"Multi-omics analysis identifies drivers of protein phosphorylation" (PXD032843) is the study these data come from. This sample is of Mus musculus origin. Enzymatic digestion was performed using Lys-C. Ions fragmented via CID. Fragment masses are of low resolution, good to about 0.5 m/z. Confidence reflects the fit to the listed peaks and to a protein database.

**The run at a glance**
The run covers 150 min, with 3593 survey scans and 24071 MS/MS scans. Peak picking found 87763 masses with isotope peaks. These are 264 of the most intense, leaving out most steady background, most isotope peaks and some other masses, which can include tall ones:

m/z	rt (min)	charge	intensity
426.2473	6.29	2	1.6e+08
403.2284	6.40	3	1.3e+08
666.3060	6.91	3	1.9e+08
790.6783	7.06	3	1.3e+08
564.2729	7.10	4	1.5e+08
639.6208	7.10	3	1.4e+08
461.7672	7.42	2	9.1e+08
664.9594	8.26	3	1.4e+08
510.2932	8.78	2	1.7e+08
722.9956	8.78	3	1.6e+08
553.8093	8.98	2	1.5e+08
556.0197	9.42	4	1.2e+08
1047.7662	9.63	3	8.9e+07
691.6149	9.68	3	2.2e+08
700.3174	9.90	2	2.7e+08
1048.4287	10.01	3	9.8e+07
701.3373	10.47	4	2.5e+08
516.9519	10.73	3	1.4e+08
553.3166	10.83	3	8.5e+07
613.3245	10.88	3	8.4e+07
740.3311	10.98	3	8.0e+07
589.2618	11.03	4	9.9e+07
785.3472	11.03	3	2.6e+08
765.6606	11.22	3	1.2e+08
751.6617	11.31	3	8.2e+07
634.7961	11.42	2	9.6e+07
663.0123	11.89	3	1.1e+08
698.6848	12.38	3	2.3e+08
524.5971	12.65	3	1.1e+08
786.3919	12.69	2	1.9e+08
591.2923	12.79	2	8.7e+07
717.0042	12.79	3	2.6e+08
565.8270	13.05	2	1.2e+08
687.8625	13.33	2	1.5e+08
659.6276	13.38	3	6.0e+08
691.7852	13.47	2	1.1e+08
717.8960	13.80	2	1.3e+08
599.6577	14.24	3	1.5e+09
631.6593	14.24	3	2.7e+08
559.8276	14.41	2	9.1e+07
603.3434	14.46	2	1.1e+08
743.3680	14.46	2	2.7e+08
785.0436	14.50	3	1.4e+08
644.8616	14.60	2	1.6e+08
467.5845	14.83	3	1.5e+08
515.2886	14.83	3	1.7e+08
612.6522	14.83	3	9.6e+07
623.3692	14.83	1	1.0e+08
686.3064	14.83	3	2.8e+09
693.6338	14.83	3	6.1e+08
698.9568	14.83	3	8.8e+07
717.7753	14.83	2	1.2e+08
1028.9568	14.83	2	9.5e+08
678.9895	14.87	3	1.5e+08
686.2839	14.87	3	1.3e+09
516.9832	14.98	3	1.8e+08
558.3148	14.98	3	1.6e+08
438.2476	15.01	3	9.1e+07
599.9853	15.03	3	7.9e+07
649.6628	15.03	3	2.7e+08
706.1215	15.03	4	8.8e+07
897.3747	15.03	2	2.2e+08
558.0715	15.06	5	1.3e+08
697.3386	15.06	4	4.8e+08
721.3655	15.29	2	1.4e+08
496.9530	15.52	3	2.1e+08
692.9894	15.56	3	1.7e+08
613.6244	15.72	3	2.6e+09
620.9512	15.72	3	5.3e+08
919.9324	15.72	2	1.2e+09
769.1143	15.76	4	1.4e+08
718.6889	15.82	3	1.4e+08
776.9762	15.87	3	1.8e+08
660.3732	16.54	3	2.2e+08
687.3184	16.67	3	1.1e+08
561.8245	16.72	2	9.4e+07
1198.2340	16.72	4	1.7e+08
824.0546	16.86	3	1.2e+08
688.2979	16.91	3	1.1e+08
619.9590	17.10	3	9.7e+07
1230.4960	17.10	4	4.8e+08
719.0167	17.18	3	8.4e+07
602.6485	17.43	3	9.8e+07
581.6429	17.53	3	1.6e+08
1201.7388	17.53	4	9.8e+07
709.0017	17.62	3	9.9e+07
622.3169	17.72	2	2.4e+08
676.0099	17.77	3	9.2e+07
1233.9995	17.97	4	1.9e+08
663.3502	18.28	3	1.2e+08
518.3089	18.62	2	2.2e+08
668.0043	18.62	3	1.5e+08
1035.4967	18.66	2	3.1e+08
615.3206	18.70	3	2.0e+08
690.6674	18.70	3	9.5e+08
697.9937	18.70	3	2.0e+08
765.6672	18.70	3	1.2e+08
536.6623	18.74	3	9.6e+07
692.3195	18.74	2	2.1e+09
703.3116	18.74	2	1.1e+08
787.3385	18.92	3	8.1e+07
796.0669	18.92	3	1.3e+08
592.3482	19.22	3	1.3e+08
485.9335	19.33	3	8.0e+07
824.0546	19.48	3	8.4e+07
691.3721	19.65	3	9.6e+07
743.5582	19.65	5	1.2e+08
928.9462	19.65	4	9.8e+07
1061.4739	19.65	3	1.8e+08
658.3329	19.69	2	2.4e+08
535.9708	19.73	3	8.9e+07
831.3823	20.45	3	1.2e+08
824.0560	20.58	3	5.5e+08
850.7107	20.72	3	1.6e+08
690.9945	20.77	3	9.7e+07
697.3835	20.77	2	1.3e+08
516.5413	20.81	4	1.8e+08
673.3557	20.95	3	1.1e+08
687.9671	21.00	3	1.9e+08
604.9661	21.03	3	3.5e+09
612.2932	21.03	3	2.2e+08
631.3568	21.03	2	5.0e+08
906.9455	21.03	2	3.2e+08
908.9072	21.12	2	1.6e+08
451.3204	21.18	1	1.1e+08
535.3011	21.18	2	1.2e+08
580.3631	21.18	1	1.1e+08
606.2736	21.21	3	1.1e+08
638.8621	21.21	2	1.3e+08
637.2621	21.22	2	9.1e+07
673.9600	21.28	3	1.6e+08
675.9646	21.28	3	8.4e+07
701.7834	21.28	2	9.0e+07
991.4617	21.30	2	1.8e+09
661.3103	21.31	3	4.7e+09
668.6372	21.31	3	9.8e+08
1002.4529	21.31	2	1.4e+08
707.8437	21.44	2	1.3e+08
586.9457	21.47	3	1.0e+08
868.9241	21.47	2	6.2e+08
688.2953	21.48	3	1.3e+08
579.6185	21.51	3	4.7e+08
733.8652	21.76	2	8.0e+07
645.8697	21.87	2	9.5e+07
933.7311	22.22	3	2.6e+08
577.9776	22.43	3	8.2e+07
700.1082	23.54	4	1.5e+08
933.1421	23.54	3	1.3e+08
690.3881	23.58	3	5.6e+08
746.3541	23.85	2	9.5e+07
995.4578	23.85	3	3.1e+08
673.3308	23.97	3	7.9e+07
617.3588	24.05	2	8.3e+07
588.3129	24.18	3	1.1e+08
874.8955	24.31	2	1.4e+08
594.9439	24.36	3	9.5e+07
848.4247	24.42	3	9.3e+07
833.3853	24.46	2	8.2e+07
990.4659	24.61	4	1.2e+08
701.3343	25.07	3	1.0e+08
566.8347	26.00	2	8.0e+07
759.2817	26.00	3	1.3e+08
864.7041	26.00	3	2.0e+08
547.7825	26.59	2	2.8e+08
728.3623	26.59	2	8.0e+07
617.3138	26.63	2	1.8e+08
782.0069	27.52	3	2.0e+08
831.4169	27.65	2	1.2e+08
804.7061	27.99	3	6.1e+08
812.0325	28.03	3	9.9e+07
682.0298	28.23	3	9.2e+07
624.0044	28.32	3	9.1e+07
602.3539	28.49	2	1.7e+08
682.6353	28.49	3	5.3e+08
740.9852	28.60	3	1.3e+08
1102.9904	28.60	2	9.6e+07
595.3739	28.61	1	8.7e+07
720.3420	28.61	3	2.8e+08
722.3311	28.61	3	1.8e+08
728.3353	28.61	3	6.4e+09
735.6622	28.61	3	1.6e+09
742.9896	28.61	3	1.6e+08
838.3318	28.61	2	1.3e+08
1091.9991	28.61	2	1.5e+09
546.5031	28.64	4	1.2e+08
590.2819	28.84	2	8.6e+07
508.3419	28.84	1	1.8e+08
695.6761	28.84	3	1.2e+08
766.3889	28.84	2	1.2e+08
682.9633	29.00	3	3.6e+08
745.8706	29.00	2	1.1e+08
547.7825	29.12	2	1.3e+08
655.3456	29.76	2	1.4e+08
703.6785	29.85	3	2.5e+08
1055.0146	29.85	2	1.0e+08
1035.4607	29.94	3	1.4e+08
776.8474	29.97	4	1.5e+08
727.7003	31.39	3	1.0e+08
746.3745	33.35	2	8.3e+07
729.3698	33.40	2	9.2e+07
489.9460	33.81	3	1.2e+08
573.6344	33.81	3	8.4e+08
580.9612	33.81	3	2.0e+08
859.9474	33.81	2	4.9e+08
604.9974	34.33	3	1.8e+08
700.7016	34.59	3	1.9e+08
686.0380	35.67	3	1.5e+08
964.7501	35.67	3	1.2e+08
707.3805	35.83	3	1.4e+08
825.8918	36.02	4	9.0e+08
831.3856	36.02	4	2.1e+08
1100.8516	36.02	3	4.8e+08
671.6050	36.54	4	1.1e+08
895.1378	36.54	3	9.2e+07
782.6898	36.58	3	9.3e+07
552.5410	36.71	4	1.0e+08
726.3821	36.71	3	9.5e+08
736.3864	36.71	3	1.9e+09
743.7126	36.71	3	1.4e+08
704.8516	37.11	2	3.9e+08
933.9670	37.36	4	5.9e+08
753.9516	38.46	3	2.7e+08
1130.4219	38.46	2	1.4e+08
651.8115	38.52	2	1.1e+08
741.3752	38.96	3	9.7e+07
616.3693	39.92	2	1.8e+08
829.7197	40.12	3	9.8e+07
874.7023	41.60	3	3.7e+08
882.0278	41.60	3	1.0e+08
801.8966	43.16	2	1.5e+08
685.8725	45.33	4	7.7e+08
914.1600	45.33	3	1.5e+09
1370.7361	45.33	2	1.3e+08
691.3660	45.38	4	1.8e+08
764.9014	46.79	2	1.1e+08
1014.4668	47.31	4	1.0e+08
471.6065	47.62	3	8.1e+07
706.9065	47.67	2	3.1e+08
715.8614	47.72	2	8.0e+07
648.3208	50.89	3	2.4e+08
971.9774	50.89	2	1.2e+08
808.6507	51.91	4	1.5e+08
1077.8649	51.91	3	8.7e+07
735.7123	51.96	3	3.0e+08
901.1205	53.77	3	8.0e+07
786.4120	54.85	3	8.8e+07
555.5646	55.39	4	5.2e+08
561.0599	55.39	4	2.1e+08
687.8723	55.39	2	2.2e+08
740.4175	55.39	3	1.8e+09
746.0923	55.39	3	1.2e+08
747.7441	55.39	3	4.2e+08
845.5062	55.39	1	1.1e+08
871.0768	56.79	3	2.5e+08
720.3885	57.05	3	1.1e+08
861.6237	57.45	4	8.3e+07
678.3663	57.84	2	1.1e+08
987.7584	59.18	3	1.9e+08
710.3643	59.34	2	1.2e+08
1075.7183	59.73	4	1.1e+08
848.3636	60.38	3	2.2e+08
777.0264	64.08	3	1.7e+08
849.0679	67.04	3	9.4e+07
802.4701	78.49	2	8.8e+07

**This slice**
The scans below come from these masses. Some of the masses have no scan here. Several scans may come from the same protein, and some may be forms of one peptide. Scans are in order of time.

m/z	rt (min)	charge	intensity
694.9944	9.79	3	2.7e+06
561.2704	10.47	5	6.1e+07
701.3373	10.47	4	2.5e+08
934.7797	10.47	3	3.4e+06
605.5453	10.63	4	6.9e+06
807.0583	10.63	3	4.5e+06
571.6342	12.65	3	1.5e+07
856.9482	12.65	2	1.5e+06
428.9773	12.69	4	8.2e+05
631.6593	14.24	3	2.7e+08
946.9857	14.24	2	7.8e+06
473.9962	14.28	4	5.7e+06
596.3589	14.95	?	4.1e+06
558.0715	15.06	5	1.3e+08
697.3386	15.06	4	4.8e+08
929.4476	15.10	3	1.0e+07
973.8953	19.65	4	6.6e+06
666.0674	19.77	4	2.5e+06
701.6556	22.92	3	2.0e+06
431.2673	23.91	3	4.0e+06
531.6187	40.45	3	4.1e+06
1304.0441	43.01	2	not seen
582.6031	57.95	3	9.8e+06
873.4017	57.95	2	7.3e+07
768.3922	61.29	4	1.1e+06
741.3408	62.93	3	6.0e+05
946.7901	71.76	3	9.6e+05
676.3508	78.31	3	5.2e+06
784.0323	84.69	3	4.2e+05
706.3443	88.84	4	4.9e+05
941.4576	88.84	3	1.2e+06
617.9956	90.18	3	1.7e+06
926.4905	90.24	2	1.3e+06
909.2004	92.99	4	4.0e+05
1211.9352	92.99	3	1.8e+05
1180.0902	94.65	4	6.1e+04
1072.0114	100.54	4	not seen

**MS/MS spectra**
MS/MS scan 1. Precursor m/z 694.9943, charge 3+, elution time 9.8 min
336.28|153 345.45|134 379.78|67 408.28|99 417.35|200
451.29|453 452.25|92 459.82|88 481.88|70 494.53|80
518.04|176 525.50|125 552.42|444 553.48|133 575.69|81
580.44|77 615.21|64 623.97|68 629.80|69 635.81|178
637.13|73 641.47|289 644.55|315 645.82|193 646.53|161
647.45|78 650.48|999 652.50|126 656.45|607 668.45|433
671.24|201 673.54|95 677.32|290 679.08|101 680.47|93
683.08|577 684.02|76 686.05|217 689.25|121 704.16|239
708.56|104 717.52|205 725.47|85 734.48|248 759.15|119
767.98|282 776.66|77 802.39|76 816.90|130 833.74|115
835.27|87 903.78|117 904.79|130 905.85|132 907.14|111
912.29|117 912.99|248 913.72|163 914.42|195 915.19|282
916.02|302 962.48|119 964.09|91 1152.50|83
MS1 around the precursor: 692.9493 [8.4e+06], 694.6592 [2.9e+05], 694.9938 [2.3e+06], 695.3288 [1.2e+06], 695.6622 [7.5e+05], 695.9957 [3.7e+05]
Candidate: (tmtpro)-SGS(ph)GEMTSEGSHTK(tmtpro), 60%; alternatively (tmtpro)-S(ph)GSGEMTSEGSHTK(tmtpro), 40%
Protein: Bridge-like lipid transfer protein family member 3B (Bltp3b, A2RSJ4)
Peak annotations for the first candidate: y3^2 = 345.45, y5^2 = 417.35, y1 = 451.29, y1 iso1 = 452.25, y6^2 = 481.88, y7^2 = 525.50, y2 = 552.42, y2 iso1 = 553.48, y8^2 = 575.69, y9^2 = 641.47, b12-H3PO4^2 = 717.52, y11^2 = 734.48, b13-H3PO4^2 = 767.98, y4 = 776.66, b5 = 802.39, b13^2 = 816.90, y6 = 962.48, b9-H3PO4 = 1152.50

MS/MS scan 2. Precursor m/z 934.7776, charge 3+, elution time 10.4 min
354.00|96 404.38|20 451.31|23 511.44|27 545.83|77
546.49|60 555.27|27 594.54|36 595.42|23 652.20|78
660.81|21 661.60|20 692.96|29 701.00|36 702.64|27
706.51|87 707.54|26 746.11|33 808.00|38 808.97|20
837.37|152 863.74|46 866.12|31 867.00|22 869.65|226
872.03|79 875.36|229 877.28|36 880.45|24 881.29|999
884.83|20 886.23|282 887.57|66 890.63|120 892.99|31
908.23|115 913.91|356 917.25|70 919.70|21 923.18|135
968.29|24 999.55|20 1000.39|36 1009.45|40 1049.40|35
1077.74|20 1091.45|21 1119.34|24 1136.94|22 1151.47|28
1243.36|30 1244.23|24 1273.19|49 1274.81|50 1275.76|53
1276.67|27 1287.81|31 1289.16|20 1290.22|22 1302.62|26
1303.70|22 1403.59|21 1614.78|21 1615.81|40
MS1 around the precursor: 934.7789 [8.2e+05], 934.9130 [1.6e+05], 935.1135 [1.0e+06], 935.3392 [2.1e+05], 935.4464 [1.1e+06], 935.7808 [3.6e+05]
Candidate: (tmtpro)-VM(ox)HTQC(cam)HSTPDS(ph)AEDVRK(tmtpro), 95%
Protein: Alpha-2-HS-glycoprotein (Ahsg, P29699)
Peak annotations: y3^2 = 354.00, b1 = 404.38, y1 = 451.31, y6^2 = 511.44, y7-H3PO4^2 = 545.83, y9^2 = 701.00, y10-H3PO4^2 = 702.64, y3 = 706.51, y3 iso1 = 707.54, y11-H3PO4^2 = 746.11, b11^2 = 808.00, y9-H3PO4 = 1302.62, b11 = 1614.78

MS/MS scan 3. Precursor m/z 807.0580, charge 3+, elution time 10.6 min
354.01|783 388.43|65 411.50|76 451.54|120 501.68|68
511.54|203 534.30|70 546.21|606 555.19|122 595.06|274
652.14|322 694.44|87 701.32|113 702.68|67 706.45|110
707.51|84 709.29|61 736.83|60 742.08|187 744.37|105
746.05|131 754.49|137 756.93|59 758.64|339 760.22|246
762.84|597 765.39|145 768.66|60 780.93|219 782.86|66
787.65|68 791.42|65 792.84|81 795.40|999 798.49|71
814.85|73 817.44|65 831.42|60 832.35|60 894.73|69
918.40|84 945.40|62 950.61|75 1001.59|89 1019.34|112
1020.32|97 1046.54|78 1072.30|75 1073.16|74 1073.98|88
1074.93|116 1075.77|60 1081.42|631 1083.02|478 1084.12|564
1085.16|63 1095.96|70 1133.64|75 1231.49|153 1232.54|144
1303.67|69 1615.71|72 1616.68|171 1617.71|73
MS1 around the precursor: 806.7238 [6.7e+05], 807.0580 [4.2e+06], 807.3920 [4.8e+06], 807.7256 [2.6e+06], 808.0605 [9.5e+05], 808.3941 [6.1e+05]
Relative to scan 2, this peptide measures about 383.16 Da lighter. The peaks in common include scan 2's y3, y3^2, y6^2 and y9^2. Shifted by that mass: scan 2's b11 to 1231.49 (b8 here).
Candidate: (tmtpro)-TQC(cam)HSTPDS(ph)AEDVRK(tmtpro), 95%
Protein: Alpha-2-HS-glycoprotein (Ahsg, P29699)
Peak annotations: y3^2 = 354.01, y4^2 = 411.50, y6^2 = 511.54, b2 = 534.30, y7-H3PO4^2 = 546.21, y7^2 = 595.06, y8^2 or y9-H3PO4^2 = 652.14, b3 = 694.44, y9^2 = 701.32, y3 = 706.45, y11-H3PO4^2 = 746.05, b4 = 831.42, y13-H3PO4^2 = 894.73, b5 = 918.40, y5 = 950.61, b6 = 1019.34, b8 = 1231.49, b8 iso1 = 1232.54, y8 = 1303.67, b12-H3PO4 = 1615.71

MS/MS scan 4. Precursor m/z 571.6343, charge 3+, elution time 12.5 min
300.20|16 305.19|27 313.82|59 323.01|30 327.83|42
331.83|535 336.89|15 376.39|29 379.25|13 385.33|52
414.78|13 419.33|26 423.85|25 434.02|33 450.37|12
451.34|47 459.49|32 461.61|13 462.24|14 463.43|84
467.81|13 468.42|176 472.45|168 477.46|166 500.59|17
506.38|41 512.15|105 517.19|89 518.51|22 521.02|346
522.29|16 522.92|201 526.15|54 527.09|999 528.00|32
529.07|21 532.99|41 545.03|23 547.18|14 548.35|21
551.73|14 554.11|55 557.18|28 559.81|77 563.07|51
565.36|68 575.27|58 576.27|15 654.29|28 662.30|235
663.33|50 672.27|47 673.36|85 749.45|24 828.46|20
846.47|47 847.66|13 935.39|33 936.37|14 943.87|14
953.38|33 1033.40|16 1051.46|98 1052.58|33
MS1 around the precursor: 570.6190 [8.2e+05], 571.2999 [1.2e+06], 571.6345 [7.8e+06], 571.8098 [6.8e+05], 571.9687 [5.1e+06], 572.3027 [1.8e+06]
Candidate: (tmtpro)-NSS(ph)PPPSPNK(tmtpro), 90%; alternatively (tmtpro)-NS(ph)SPPPSPNK(tmtpro), 5%
Protein: ATPase, Ca++ transporting, plasma membrane 1 (Atp2b1, A0A1W2P772)
Peak annotations for the first candidate: y3^2 = 331.83, b5-H3PO4^2 = 385.33, b1 = 419.33, y5^2 = 423.85, y1 = 451.34, y6-H2O^2 = 463.43, y6^2 = 472.45, b7-H3PO4^2 = 477.46, b2 = 506.38, b7-H2O^2 = 517.19, y7^2 = 521.02, y2-NH3 = 548.35, y2 = 565.36, b3-H3PO4 = 575.27, b3-H3PO4 iso1 = 576.27, y3 = 662.30, y3 iso1 = 663.33, b4-H3PO4 = 672.27, b3 = 673.36, y4 = 749.45, y5 = 846.47, y5 iso1 = 847.66, b7 = 1051.46, b7 iso1 = 1052.58

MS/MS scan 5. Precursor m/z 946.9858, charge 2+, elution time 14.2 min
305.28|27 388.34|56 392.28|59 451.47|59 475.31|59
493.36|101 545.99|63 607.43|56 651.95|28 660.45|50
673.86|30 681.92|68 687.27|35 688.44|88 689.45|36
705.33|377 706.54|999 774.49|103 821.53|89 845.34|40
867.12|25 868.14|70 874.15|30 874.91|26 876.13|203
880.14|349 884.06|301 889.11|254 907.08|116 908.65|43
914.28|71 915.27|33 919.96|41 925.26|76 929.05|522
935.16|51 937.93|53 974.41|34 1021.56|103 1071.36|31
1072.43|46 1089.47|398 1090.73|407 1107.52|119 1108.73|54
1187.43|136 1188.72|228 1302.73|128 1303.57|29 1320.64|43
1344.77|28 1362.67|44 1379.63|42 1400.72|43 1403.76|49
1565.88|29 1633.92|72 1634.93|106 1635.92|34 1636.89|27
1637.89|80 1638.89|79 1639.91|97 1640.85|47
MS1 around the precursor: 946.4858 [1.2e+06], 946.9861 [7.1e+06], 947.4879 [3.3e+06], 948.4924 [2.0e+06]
Against scan 3, the neutral mass is about 526.20 Da lighter. The peaks in common include that scan's y3. Shifted by that mass: scan 3's b5 to 392.28 (b1 here), b6 to 493.36 (b2 here), b8 to 705.33 (b4 here).
Candidate: (tmtpro)-STPDS(ph)AEDVRK(tmtpro), 99%
Protein: Alpha-2-HS-glycoprotein (Ahsg, P29699)
Peak annotations: b1 = 392.28, y1 = 451.47, b2-H2O = 475.31, b2 = 493.36, y7-H3PO4^2 = 545.99, y2 = 607.43, y9-H3PO4^2 = 651.95, b4-H2O = 687.27, y3-H2O = 688.44, b4 = 705.33, y3 = 706.54, b5-H3PO4 = 774.49, y4 = 821.53, b6-H3PO4 = 845.34, b6-H2O = 925.26, b7-H3PO4 = 974.41, y6 = 1021.56, b7 = 1072.43, b8-H3PO4 = 1089.47, y7-H3PO4 = 1090.73, b8 = 1187.43, y7 or b9-H3PO4 = 1188.72, y9-H3PO4 = 1302.73, b10-H3PO4 = 1344.77, y9 = 1400.72, y10-H3PO4 = 1403.76

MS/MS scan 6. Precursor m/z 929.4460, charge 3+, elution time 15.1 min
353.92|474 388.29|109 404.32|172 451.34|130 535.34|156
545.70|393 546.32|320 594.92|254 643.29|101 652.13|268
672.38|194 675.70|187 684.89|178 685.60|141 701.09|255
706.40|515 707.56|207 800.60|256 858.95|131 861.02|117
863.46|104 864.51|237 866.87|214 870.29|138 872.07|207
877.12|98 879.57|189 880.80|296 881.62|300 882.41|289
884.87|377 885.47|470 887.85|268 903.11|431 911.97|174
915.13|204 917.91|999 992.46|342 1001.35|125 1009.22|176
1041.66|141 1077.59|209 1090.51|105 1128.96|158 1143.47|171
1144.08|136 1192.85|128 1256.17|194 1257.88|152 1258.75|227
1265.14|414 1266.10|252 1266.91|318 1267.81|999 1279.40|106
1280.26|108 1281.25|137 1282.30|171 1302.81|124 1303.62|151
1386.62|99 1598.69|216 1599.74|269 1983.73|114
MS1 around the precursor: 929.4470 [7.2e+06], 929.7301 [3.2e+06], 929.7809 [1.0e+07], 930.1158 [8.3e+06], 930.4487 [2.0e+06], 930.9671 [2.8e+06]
Compared with scan 2, the neutral mass is about 15.99 Da lighter. The peaks in common include that scan's b1, y1, y3, y3^2 and y9^2. Moved by the same mass: that scan's b11 to 1598.69.
Candidate: (tmtpro)-VMHTQC(cam)HSTPDS(ph)AEDVRK(tmtpro), 99%
Protein: Alpha-2-HS-glycoprotein (Ahsg, P29699)
Peak annotations: y3^2 = 353.92, b1 = 404.32, y1 = 451.34, b2 = 535.34, y7-H3PO4^2 = 545.70, y7^2 = 594.92, b8^2 = 643.29, y9-H3PO4^2 or y8^2 = 652.13, b3 = 672.38, b9-H2O^2 = 684.89, y9^2 = 701.09, y3 = 706.40, y3 iso1 = 707.56, y12^2 = 863.46, b13-H3PO4^2 = 870.29, y15-H3PO4^2 = 1009.22, y16-H3PO4^2 = 1077.59, b16^2 or y7-H3PO4 = 1090.51, y8 = 1303.62, b9 = 1386.62, b11 = 1598.69

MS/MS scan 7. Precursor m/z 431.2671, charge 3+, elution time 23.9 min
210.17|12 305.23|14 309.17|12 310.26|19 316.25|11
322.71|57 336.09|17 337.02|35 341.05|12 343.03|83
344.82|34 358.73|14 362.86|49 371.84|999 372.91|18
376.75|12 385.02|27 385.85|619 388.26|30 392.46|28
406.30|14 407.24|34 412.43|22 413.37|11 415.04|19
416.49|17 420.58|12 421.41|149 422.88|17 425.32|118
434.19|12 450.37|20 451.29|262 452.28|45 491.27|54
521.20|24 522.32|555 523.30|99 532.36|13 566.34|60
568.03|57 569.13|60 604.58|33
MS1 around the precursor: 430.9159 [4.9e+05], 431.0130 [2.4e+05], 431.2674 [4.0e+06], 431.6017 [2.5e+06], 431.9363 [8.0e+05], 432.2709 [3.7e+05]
Candidate: (tmtpro)-AEAPPAK(tmtpro), 95%
Protein: Titin (Ttn, A2ASS6)
Peak annotations: b5^2 = 385.85, b6^2 = 421.41, prec-H2O^3 = 425.32, y1 = 451.29, y1 iso1 = 452.28, y2 = 522.32, y2 iso1 = 523.30

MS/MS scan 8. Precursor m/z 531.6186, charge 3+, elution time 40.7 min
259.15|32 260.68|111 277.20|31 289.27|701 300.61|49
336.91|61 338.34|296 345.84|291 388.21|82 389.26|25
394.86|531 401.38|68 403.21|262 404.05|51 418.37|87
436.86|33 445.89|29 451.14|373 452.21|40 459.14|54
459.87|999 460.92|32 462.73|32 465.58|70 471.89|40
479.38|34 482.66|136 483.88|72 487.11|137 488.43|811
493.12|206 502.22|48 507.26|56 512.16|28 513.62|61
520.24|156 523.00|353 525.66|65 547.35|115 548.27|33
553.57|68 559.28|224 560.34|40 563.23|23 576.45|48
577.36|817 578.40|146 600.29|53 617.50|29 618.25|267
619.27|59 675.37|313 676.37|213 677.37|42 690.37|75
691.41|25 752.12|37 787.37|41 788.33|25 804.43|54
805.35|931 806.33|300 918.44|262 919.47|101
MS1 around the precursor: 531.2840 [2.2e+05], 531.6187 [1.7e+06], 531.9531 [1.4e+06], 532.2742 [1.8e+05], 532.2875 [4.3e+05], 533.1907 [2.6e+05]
Candidate: no reliable match

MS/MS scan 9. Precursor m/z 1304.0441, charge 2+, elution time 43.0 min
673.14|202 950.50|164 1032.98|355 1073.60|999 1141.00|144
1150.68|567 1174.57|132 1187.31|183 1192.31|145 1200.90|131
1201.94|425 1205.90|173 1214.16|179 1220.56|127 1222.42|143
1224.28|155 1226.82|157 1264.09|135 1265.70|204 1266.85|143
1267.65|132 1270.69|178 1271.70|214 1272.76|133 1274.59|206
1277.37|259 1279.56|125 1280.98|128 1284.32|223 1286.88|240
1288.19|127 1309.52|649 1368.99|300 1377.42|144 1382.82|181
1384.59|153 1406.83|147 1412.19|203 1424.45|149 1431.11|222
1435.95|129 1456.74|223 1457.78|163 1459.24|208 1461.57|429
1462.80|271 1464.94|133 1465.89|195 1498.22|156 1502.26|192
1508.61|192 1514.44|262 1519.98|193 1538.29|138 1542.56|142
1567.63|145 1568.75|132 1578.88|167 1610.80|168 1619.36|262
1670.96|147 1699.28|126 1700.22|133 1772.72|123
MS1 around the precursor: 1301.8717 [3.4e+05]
Candidate: not identified

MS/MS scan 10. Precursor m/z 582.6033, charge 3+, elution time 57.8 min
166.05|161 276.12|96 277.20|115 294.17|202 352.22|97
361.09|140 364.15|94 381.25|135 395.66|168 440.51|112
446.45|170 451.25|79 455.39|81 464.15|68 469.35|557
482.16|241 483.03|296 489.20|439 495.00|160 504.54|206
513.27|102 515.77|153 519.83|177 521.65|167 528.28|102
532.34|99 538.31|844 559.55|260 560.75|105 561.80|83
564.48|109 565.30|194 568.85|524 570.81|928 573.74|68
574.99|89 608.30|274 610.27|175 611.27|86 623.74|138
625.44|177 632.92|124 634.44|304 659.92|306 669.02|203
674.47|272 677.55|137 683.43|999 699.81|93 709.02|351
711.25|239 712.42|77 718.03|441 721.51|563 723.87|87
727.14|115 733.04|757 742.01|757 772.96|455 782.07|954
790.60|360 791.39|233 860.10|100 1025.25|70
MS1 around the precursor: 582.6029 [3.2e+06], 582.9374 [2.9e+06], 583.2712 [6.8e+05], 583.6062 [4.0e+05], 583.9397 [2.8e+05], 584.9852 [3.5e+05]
Candidate: (tmtpro)-SDTIS(ph)FTQTSQF, 85%
Protein: Excitatory amino acid transporter 3 (Slc1a1, P51906)
Peak annotations: y1 = 166.05, y2-H2O = 276.12, y2 = 294.17, a1 or y3-NH3 = 364.15, y3 = 381.25, y4-H2O = 464.15, b6-H3PO4^2 = 469.35, y4 = 482.16, b2-H2O = 489.20, b7-H3PO4^2 = 519.83, b7^2 = 568.85, b3 = 608.30, y5 = 610.27, y5 iso1 = 611.27, b8^2 = 632.92, b9-H3PO4^2 = 634.44, b9-H2O^2 = 674.47, b9^2 = 683.43, y6 = 711.25, y6 iso1 = 712.42, b10-H2O^2 = 718.03, b4 = 721.51, b10^2 = 727.14, b11-H3PO4^2 = 742.01, b11-H2O^2 = 782.07, y8 = 1025.25

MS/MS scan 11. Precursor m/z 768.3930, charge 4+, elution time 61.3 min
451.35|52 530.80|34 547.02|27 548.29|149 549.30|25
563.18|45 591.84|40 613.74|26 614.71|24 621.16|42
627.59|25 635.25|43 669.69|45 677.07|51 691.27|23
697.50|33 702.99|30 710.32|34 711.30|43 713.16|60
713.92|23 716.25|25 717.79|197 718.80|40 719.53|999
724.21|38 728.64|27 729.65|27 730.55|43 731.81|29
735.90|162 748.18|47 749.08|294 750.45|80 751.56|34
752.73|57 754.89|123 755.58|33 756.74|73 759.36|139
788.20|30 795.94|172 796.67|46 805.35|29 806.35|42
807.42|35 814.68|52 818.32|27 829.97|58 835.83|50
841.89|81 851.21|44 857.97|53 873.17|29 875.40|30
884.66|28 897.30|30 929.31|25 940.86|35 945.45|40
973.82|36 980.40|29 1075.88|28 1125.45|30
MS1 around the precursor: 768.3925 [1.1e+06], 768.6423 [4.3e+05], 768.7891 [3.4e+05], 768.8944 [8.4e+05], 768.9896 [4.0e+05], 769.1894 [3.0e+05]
Candidate: (tmtpro)-AQS(ph)LIDLGSSSSTSSTASLSGNSPK(tmtpro), 40%; alternatively (tmtpro)-AQSLIDLGSSSSTSSTASLS(ph)GNSPK(tmtpro), 10%; alternatively (tmtpro)-AQSLIDLGSSSSTSS(ph)TASLSGNSPK(tmtpro), 10%; alternatively (tmtpro)-AQSLIDLGSSSSTSSTAS(ph)LSGNSPK(tmtpro), 10%
Protein: Intersectin-2 (Itsn2, Q9Z0R6), if the peptide is right
Peak annotations for the first candidate: y1 = 451.35, y2 = 548.29, y2 iso1 = 549.30, y4 = 749.08, y5 = 806.35, b5 = 897.30, b7 = 1125.45

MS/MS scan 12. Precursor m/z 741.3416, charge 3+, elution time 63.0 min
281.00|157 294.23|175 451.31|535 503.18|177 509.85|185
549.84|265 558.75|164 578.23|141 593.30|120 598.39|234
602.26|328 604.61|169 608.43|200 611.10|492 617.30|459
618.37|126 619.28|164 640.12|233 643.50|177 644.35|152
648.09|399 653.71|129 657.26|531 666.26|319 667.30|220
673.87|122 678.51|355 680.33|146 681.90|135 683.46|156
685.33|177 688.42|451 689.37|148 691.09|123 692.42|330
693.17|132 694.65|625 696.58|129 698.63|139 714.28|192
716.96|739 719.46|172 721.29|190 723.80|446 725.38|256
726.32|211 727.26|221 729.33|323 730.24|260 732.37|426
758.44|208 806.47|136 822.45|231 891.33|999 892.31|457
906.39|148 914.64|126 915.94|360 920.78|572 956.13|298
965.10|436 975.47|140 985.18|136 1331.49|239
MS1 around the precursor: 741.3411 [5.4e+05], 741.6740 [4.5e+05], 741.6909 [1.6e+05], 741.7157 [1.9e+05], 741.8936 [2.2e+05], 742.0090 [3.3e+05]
Candidate: (tmtpro)-STGS(ph)PSSQSQPGTGWVQF, 25%; alternatively (tmtpro)-S(ph)TGSPSSQSQPGTGWVQF, 25%
Protein: Adaptin ear-binding coat-associated protein 2 (Necap2, Q9D1J1), if the peptide is right
Peak annotations for the first candidate: b9-H2O^2 = 593.30, b9^2 = 602.26, b10-H3PO4^2 = 617.30, b4-H3PO4 or y5-NH3 = 619.28, b10-H2O^2 = 657.26, b10^2 = 666.26, b12-H3PO4^2 = 694.65, b4 = 716.96, b14^2 = 822.45, y8 = 891.33, y8 iso1 = 892.31, b15-H2O^2 = 906.39, b16^2 = 965.10, b10 = 1331.49

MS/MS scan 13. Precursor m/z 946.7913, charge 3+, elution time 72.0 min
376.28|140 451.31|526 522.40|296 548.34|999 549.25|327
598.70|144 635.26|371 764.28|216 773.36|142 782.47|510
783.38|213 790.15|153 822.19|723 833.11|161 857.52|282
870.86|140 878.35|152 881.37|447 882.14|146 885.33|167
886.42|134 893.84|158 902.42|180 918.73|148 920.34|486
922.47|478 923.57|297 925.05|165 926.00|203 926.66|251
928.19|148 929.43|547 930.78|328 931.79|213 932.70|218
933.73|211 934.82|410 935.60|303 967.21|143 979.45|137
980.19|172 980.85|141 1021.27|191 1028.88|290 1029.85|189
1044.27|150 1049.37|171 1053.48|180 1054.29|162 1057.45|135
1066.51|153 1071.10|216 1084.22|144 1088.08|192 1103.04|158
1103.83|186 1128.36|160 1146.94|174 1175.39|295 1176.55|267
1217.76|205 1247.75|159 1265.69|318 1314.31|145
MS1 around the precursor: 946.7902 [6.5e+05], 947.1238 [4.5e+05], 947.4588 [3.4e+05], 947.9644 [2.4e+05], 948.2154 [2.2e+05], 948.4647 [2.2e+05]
Candidate: (tmtpro)-AELGNS(ph)GDWSQIADEVM(ox)SPK(tmtpro), 75%; alternatively (tmtpro)-AELGNSGDWS(ph)QIADEVM(ox)SPK(tmtpro), 15%
Protein: Villin-1 (Vil1, Q62468)
Peak annotations for the first candidate: b1 = 376.28, y1 = 451.31, y2 = 548.34, y2 iso1 = 549.25, y3 = 635.26, y4 = 782.47, y4 iso1 = 783.38, b12^2 = 822.19, b13^2 = 857.52, y5 = 881.37, b15-H3PO4^2 = 930.78, b15^2 = 979.45, b16-H3PO4^2 = 980.19, b16^2 = 1028.88, b17-H3PO4^2 = 1053.48, b8 = 1128.36

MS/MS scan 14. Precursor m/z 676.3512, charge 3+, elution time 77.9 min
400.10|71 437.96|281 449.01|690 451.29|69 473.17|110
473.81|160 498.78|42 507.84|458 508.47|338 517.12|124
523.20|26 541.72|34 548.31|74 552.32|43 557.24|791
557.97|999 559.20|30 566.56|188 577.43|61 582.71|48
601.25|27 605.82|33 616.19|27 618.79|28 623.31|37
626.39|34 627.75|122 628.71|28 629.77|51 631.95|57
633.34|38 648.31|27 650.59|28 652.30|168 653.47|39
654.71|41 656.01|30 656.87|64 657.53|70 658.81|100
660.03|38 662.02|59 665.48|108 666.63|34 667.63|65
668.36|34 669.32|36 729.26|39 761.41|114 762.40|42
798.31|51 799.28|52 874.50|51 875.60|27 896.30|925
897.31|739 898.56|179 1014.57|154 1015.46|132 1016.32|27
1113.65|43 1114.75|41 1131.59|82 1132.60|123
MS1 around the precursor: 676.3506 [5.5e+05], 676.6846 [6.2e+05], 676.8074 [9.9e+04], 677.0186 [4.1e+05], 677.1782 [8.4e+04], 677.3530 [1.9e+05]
Candidate: (tmtpro)-DLDLLASVPS(ph)PSSVSR, 60%; alternatively (tmtpro)-DLDLLASVPSPSSVS(ph)R, 15%; alternatively (tmtpro)-DLDLLASVPSPSS(ph)VSR, 15%; alternatively (tmtpro)-DLDLLASVPSPS(ph)SVSR, 10%
Protein: Stromal membrane-associated protein 2 (Smap2, Q7TN29)
Peak annotations for the first candidate: b5^2 = 437.96, y8^2 = 449.01, y5-H2O or b7^2 = 517.12, y10^2 = 541.72, b8-H2O^2 = 557.24, b8^2 = 566.56, y11^2 = 577.43, b3 = 648.31, b4 = 761.41, b4 iso1 = 762.40, y8-H3PO4 = 798.31, y7 = 799.28, b5 = 874.50, b5 iso1 = 875.60, y8 = 896.30, b7-H2O = 1014.57, b8 = 1131.59

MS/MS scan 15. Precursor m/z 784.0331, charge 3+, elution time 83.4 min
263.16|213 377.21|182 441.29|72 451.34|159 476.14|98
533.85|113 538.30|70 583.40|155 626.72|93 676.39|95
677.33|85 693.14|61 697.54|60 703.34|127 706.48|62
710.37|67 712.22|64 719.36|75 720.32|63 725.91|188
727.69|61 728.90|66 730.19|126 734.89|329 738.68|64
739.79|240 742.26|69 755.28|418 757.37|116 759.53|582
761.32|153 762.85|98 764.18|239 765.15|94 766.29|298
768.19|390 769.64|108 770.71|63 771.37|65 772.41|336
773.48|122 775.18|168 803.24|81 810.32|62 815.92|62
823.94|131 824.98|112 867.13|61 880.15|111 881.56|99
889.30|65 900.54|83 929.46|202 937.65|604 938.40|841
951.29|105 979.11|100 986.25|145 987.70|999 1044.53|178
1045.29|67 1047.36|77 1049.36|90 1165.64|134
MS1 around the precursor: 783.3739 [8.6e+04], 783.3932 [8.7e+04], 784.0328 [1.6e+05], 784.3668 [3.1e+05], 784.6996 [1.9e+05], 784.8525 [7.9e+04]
Candidate: (tmtpro)-ELEQM(ox)DVSS(ph)EVNIVNPF, 75%; alternatively (tmtpro)-ELEQM(ox)DVS(ph)SEVNIVNPF, 15%
Protein: Excitatory amino acid transporter 3 (Slc1a1, P51906)
Peak annotations for the first candidate: y2 = 263.16, y3 = 377.21, y4 = 476.14, b8^2 = 626.72, b3 = 676.39, y6 = 703.34, b9^2 = 710.37, b10-H3PO4^2 = 725.91, b12^2 = 881.56, b13-H3PO4^2 = 889.30, b13^2 = 937.65, b14^2 = 987.70, b7 = 1165.64

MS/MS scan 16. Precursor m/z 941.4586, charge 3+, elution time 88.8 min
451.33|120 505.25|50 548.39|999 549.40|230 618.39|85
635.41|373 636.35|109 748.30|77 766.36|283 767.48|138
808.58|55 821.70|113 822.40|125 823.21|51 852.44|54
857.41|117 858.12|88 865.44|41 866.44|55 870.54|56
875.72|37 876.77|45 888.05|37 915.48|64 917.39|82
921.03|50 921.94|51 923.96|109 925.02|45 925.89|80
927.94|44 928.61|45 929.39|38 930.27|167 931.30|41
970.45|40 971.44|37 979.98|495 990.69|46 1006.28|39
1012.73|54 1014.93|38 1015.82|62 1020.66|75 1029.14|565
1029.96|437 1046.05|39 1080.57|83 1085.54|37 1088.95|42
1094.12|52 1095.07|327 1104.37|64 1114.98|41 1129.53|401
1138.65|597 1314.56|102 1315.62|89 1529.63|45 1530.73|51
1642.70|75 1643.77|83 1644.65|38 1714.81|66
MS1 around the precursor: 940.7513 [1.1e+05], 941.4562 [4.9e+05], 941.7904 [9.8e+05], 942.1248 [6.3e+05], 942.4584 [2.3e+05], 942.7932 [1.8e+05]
Candidate: (tmtpro)-AELGNSGDWS(ph)QIADEVMSPK(tmtpro), 55%; alternatively (tmtpro)-AELGNS(ph)GDWSQIADEVMSPK(tmtpro), 45%
Protein: Villin-1 (Vil1, Q62468)
Peak annotations for the first candidate: y1 = 451.33, b2 = 505.25, y2 = 548.39, y2 iso1 = 549.40, b3 = 618.39, y3 = 635.41, y3 iso1 = 636.35, y4 = 766.36, y4 iso1 = 767.48, b13-H3PO4^2 = 808.58, b12^2 = 821.70, b13^2 = 857.41, y5 = 865.44, y12^2 = 888.05, b7-H2O = 915.48, b15-H3PO4^2 = 930.27, b15-H2O^2 = 970.45, b16^2 = 1029.14, b17-H2O^2 = 1085.54, b18-H3PO4^2 = 1088.95, y17-H2O^2 = 1094.12, b11 = 1529.63, b11 iso1 = 1530.73, b12 = 1642.70, b12 iso1 = 1643.77

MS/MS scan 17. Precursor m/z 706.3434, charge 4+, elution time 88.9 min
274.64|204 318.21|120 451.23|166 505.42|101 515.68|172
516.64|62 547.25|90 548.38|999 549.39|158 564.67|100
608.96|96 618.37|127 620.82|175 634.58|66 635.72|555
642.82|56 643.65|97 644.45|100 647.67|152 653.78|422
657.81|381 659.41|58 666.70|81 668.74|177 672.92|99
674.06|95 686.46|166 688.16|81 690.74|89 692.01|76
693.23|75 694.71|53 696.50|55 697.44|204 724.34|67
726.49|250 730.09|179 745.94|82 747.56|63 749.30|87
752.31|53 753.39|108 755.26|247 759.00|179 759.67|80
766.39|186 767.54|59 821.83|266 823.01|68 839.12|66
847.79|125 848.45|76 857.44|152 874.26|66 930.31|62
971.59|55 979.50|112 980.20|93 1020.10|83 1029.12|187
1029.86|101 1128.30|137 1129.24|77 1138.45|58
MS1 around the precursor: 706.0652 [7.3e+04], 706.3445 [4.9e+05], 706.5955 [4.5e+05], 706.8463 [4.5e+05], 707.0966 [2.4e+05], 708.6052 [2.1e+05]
Candidate: (tmtpro)-AELGNS(ph)GDWSQIADEVMSPK(tmtpro), 90%
Protein: Villin-1 (Vil1, Q62468)
Peak annotations: y2^2 = 274.64, y3^2 = 318.21, y1 = 451.23, y2 = 548.38, y2 iso1 = 549.39, b3 = 618.37, b9^2 = 657.81, y4 = 766.39, y4 iso1 = 767.54, b12^2 = 821.83, y12^2 = 847.79, b13^2 = 857.44, b15-H3PO4^2 = 930.31, b15^2 = 979.50, b16-H3PO4^2 = 980.20, b16-H2O^2 = 1020.10, b16^2 = 1029.12, b18^2 = 1138.45

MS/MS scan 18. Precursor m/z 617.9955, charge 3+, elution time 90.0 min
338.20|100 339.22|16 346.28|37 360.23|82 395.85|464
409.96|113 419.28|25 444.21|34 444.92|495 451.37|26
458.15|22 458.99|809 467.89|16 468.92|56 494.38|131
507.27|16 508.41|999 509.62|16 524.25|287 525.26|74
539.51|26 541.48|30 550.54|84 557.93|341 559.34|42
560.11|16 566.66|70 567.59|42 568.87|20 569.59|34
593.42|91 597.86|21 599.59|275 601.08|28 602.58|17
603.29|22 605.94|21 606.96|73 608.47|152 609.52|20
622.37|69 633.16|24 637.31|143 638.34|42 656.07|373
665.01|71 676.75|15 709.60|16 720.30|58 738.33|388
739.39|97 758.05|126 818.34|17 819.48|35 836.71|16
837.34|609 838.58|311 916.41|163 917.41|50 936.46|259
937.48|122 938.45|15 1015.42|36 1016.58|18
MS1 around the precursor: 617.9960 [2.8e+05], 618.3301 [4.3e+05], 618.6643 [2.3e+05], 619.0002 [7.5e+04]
Candidate: (tmtpro)-AYT(ph)PVVVTLWYR, 99%
Protein: Cyclin-dependent kinase 11B (Cdk11b, P24788)
Peak annotations: y2 = 338.20, y6^2 = 419.28, y7^2 = 468.92, b6^2 = 508.41, y3 = 524.25, y3 iso1 = 525.26, b7^2 = 557.93, b8-H3PO4^2 = 559.34, b8^2 or y10-H3PO4^2 = 608.47, b3-H3PO4 = 622.37, y4 = 637.31, y4 iso1 = 638.34, b9-H2O^2 = 656.07, b9^2 = 665.01, y5 = 738.33, y5 iso1 = 739.39, b10^2 = 758.05, y6 = 837.34, b5 = 916.41, y7 = 936.46, y7 iso1 = 937.48, b6 = 1015.42, b7-H3PO4 = 1016.58

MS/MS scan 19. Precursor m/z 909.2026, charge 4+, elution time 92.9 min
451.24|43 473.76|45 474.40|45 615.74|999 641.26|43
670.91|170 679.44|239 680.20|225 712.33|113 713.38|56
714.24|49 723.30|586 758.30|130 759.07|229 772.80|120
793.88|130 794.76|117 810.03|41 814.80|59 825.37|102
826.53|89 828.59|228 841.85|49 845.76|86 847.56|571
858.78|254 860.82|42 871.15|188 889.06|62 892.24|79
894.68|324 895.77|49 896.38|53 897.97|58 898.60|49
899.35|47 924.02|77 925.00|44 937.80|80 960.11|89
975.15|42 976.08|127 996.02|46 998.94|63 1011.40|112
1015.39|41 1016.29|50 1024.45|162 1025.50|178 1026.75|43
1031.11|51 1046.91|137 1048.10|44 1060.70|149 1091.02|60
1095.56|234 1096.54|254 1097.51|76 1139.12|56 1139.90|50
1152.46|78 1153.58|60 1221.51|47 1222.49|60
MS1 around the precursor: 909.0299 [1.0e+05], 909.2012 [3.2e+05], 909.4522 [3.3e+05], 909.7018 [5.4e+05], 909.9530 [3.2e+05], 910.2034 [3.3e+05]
Candidate: (ac)-ADEVALALQAAGS(ph)PSAAAAMEAASQPADEPLRK(tmtpro), 90%; alternatively (ac)-ADEVALALQAAGSPS(ph)AAAAMEAASQPADEPLRK(tmtpro), 10%
Protein: NAD-dependent protein deacetylase sirtuin-1 (Sirt1, Q923E4)
Peak annotations for the first candidate: y1 = 451.24, y8^2 = 615.74, b6 = 641.26, y9^2 = 679.44, b7 = 712.33, b7 iso1 = 713.38, y10^2 = 723.30, y11^2 = 758.30, y12^2 = 793.88, b18-H3PO4^2 = 810.03, b8 = 825.37, b19-H3PO4^2 = 845.76, y22^3 = 847.56, b18^2 or y13^2 = 858.78, b19^2 or y24^3 = 894.68, b20^2 = 960.11, b22-H3PO4^2 = 1011.40, b10 or b21^2 = 1024.45, b23-H3PO4^2 = 1046.91, b11 or b23^2 = 1095.56, b24^2 = 1139.12, b12 = 1152.46, b12 iso1 = 1153.58

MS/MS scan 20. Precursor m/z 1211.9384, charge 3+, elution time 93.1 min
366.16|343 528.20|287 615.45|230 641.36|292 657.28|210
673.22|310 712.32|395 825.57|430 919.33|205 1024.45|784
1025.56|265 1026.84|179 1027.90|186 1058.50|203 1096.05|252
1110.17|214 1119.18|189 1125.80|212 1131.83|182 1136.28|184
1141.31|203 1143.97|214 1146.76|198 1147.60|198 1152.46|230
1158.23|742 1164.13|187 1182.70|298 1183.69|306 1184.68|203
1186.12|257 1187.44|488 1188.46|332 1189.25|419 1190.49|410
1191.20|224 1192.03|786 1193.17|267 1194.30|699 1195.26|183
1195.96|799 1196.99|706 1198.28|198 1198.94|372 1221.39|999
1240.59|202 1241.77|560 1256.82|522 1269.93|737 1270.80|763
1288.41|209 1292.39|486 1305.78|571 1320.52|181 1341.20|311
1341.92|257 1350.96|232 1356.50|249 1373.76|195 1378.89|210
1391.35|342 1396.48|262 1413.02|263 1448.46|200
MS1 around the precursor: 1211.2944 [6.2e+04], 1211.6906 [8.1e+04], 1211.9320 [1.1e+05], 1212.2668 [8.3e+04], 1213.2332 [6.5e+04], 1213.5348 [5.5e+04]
Candidate: (ac)-ADEVALALQAAGS(ph)PSAAAAMEAASQPADEPLRK(tmtpro), 50%; alternatively (ac)-ADEVALALQAAGSPSAAAAMEAAS(ph)QPADEPLRK(tmtpro), 30%; alternatively (ac)-ADEVALALQAAGSPS(ph)AAAAMEAASQPADEPLRK(tmtpro), 10%
Protein: NAD-dependent protein deacetylase sirtuin-1 (Sirt1, Q923E4)
Peak annotations for the first candidate: b5 = 528.20, y8^2 = 615.45, b6 = 641.36, b7 = 712.32, b8 = 825.57, b10 or b21^2 = 1024.45, y31^3 = 1136.28, b12 = 1152.46, y20^2 = 1158.23, b25-H2O^2 = 1194.30, y21^2 = 1241.77, y23-H3PO4^2 = 1256.82, y22^2 = 1269.93, y24-H3PO4^2 = 1292.39, y23^2 = 1305.78, y24^2 = 1341.20, y25-H3PO4^2 = 1356.50, y26-H3PO4^2 = 1413.02

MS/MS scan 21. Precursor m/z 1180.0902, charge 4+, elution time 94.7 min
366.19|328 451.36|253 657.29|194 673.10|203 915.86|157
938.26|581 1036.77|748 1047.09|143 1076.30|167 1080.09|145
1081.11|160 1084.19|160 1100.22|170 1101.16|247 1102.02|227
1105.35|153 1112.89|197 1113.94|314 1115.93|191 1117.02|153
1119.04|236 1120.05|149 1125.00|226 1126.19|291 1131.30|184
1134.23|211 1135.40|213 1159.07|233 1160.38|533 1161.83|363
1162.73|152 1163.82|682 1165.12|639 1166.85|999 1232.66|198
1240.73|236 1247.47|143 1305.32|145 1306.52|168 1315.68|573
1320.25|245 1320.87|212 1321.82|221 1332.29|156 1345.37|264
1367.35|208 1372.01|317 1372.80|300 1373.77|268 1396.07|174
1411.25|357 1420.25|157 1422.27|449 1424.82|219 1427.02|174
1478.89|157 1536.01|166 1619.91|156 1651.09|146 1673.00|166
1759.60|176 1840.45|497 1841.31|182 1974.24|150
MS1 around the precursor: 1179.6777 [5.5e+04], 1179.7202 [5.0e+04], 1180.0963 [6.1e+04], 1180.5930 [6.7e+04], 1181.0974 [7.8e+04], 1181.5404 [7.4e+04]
Candidate: (tmtpro)-ELEQM(ox)DVSS(ph)EVNIVNPFALEPTTLDNEDSDTK(tmtpro)K(tmtpro) isolated at M+1, 30%; alternatively (tmtpro)-ELEQM(ox)DVS(ph)SEVNIVNPFALEPTTLDNEDSDTK(tmtpro)K(tmtpro) isolated at M+1, 25%; alternatively (tmtpro)-ELEQM(ox)DVS(ph)SEVNIVN(deam)PFALEPTTLDNEDSDTK(tmtpro)K(tmtpro), 10%
Protein: Excitatory amino acid transporter 3 (Slc1a1, P51906), if the peptide is right
Peak annotations for the first candidate: y1 = 451.36, y13^2 = 1036.77, b16-H2O^2 = 1084.19, y24^3 = 1100.22, y14^2 = 1101.16, b17^2 = 1166.85, y29^3 = 1305.32, y18^2 = 1315.68, b21^2 or y19^2 = 1372.01

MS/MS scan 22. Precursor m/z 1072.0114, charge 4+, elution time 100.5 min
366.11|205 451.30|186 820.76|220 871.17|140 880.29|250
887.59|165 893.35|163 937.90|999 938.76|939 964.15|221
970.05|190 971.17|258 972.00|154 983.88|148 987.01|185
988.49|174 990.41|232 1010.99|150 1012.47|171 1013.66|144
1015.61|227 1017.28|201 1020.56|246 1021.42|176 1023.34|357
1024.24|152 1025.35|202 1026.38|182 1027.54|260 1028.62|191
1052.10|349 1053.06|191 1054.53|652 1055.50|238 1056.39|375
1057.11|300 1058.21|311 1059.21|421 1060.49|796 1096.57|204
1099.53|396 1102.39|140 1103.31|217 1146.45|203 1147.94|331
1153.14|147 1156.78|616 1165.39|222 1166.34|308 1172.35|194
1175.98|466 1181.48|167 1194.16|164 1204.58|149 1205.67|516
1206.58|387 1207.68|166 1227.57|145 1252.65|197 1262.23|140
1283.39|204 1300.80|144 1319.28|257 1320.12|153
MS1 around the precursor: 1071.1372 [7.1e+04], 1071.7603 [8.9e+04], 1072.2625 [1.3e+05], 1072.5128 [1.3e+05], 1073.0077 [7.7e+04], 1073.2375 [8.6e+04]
Candidate: (tmtpro)-ELEQM(ox)DVSS(ph)EVNIVNPFALEPTTLDNEDSDTK(tmtpro) isolated at M+1, 25%; alternatively (tmtpro)-ELEQM(ox)DVSS(ph)EVNIVNPFALEPTTLDN(deam)EDSDTK(tmtpro), 20%; alternatively (tmtpro)-ELEQM(ox)DVSS(ph)EVNIVN(deam)PFALEPTTLDNEDSDTK(tmtpro), 5%; alternatively (tmtpro)-ELEQM(ox)DVS(ph)SEVNIVNPFALEPTTLDNEDSDTK(tmtpro) isolated at M+1, 5%
Protein: Excitatory amino acid transporter 3 (Slc1a1, P51906), if the peptide is right
Peak annotations for the first candidate: y1 = 451.30, y17^2 = 1099.53, b18-H3PO4^2 = 1153.14, b7 = 1165.39, b17^2 = 1166.34, y19^2 = 1205.67, y8 = 1227.57, b8 = 1252.65, y20^2 = 1262.23, y21^2 = 1319.28

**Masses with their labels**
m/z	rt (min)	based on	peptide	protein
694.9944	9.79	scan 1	(tmtpro)-SGS(ph)GEMTSEGSHTK(tmtpro) (site uncertain)	Bltp3b
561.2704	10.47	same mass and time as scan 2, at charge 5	(tmtpro)-VM(ox)HTQC(cam)HSTPDS(ph)AEDVRK(tmtpro)	Ahsg
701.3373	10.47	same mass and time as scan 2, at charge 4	(tmtpro)-VM(ox)HTQC(cam)HSTPDS(ph)AEDVRK(tmtpro)	Ahsg
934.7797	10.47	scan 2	(tmtpro)-VM(ox)HTQC(cam)HSTPDS(ph)AEDVRK(tmtpro)	Ahsg
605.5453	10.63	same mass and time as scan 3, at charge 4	(tmtpro)-TQC(cam)HSTPDS(ph)AEDVRK(tmtpro)	Ahsg
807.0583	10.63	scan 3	(tmtpro)-TQC(cam)HSTPDS(ph)AEDVRK(tmtpro)	Ahsg
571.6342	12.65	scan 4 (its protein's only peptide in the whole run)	(tmtpro)-NSS(ph)PPPSPNK(tmtpro) (site uncertain)	Atp2b1 (rests on one peptide)
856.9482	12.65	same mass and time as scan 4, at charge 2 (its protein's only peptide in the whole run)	(tmtpro)-NSS(ph)PPPSPNK(tmtpro) (site uncertain)	Atp2b1 (rests on one peptide)
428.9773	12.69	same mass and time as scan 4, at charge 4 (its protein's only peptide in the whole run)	(tmtpro)-NSS(ph)PPPSPNK(tmtpro) (site uncertain)	Atp2b1 (rests on one peptide)
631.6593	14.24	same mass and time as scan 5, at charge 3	(tmtpro)-STPDS(ph)AEDVRK(tmtpro)	Ahsg
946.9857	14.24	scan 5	(tmtpro)-STPDS(ph)AEDVRK(tmtpro)	Ahsg
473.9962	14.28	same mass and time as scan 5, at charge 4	(tmtpro)-STPDS(ph)AEDVRK(tmtpro)	Ahsg
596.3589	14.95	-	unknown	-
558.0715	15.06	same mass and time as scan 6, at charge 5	(tmtpro)-VMHTQC(cam)HSTPDS(ph)AEDVRK(tmtpro)	Ahsg
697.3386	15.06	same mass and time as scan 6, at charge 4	(tmtpro)-VMHTQC(cam)HSTPDS(ph)AEDVRK(tmtpro)	Ahsg
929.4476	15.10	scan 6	(tmtpro)-VMHTQC(cam)HSTPDS(ph)AEDVRK(tmtpro)	Ahsg
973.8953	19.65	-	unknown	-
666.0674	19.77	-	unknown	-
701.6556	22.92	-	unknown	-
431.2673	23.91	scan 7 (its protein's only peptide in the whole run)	(tmtpro)-AEAPPAK(tmtpro)	Ttn (rests on one peptide)
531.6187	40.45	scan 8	unknown	-
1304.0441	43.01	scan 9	unknown	-
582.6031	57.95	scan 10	(tmtpro)-SDTIS(ph)FTQTSQF	Slc1a1
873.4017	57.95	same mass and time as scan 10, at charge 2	(tmtpro)-SDTIS(ph)FTQTSQF	Slc1a1
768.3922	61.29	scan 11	(tmtpro)-AQS(ph)LIDLGSSSSTSSTASLSGNSPK(tmtpro) (only a guess)	Itsn2, if the peptide is right
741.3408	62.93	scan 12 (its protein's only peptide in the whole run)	(tmtpro)-STGS(ph)PSSQSQPGTGWVQF (only a guess)	Necap2, if the peptide is right (rests on one peptide)
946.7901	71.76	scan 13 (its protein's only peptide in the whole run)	(tmtpro)-AELGNS(ph)GDWSQIADEVM(ox)SPK(tmtpro) (site uncertain)	Vil1 (rests on one peptide)
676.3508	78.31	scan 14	(tmtpro)-DLDLLASVPS(ph)PSSVSR (site uncertain)	Smap2
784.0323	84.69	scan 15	(tmtpro)-ELEQM(ox)DVSS(ph)EVNIVNPF (site uncertain)	Slc1a1
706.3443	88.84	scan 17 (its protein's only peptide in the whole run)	(tmtpro)-AELGNS(ph)GDWSQIADEVMSPK(tmtpro)	Vil1 (rests on one peptide)
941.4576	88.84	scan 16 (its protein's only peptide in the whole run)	(tmtpro)-AELGNSGDWS(ph)QIADEVMSPK(tmtpro) (site uncertain)	Vil1 (rests on one peptide)
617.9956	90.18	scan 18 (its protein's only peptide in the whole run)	(tmtpro)-AYT(ph)PVVVTLWYR	Cdk11b (rests on one peptide)
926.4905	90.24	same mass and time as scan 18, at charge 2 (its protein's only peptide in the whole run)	(tmtpro)-AYT(ph)PVVVTLWYR	Cdk11b (rests on one peptide)
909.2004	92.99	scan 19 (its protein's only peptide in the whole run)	(ac)-ADEVALALQAAGS(ph)PSAAAAMEAASQPADEPLRK(tmtpro) (site uncertain)	Sirt1 (rests on one peptide)
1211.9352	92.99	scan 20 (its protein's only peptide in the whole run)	(ac)-ADEVALALQAAGS(ph)PSAAAAMEAASQPADEPLRK(tmtpro) (site uncertain)	Sirt1 (rests on one peptide)
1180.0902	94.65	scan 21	(tmtpro)-ELEQM(ox)DVSS(ph)EVNIVNPFALEPTTLDNEDSDTK(tmtpro)K(tmtpro) isolated at M+1 (only a guess)	Slc1a1, if the peptide is right
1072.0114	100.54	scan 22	(tmtpro)-ELEQM(ox)DVSS(ph)EVNIVNPFALEPTTLDNEDSDTK(tmtpro) isolated at M+1 (only a guess)	Slc1a1, if the peptide is right

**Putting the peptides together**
- Scans 2, 3, 5 and 6: 3 peptides of Alpha-2-HS-glycoprotein (Ahsg, P29699). These scans cover residues 127-144 of its 345 residues.
- Scans 10 and 15: 2 peptides of Excitatory amino acid transporter 3 (Slc1a1, P51906). These scans cover residues 468-484 and 512-523 of its 523 residues. Scans 21 and 22 may belong here too.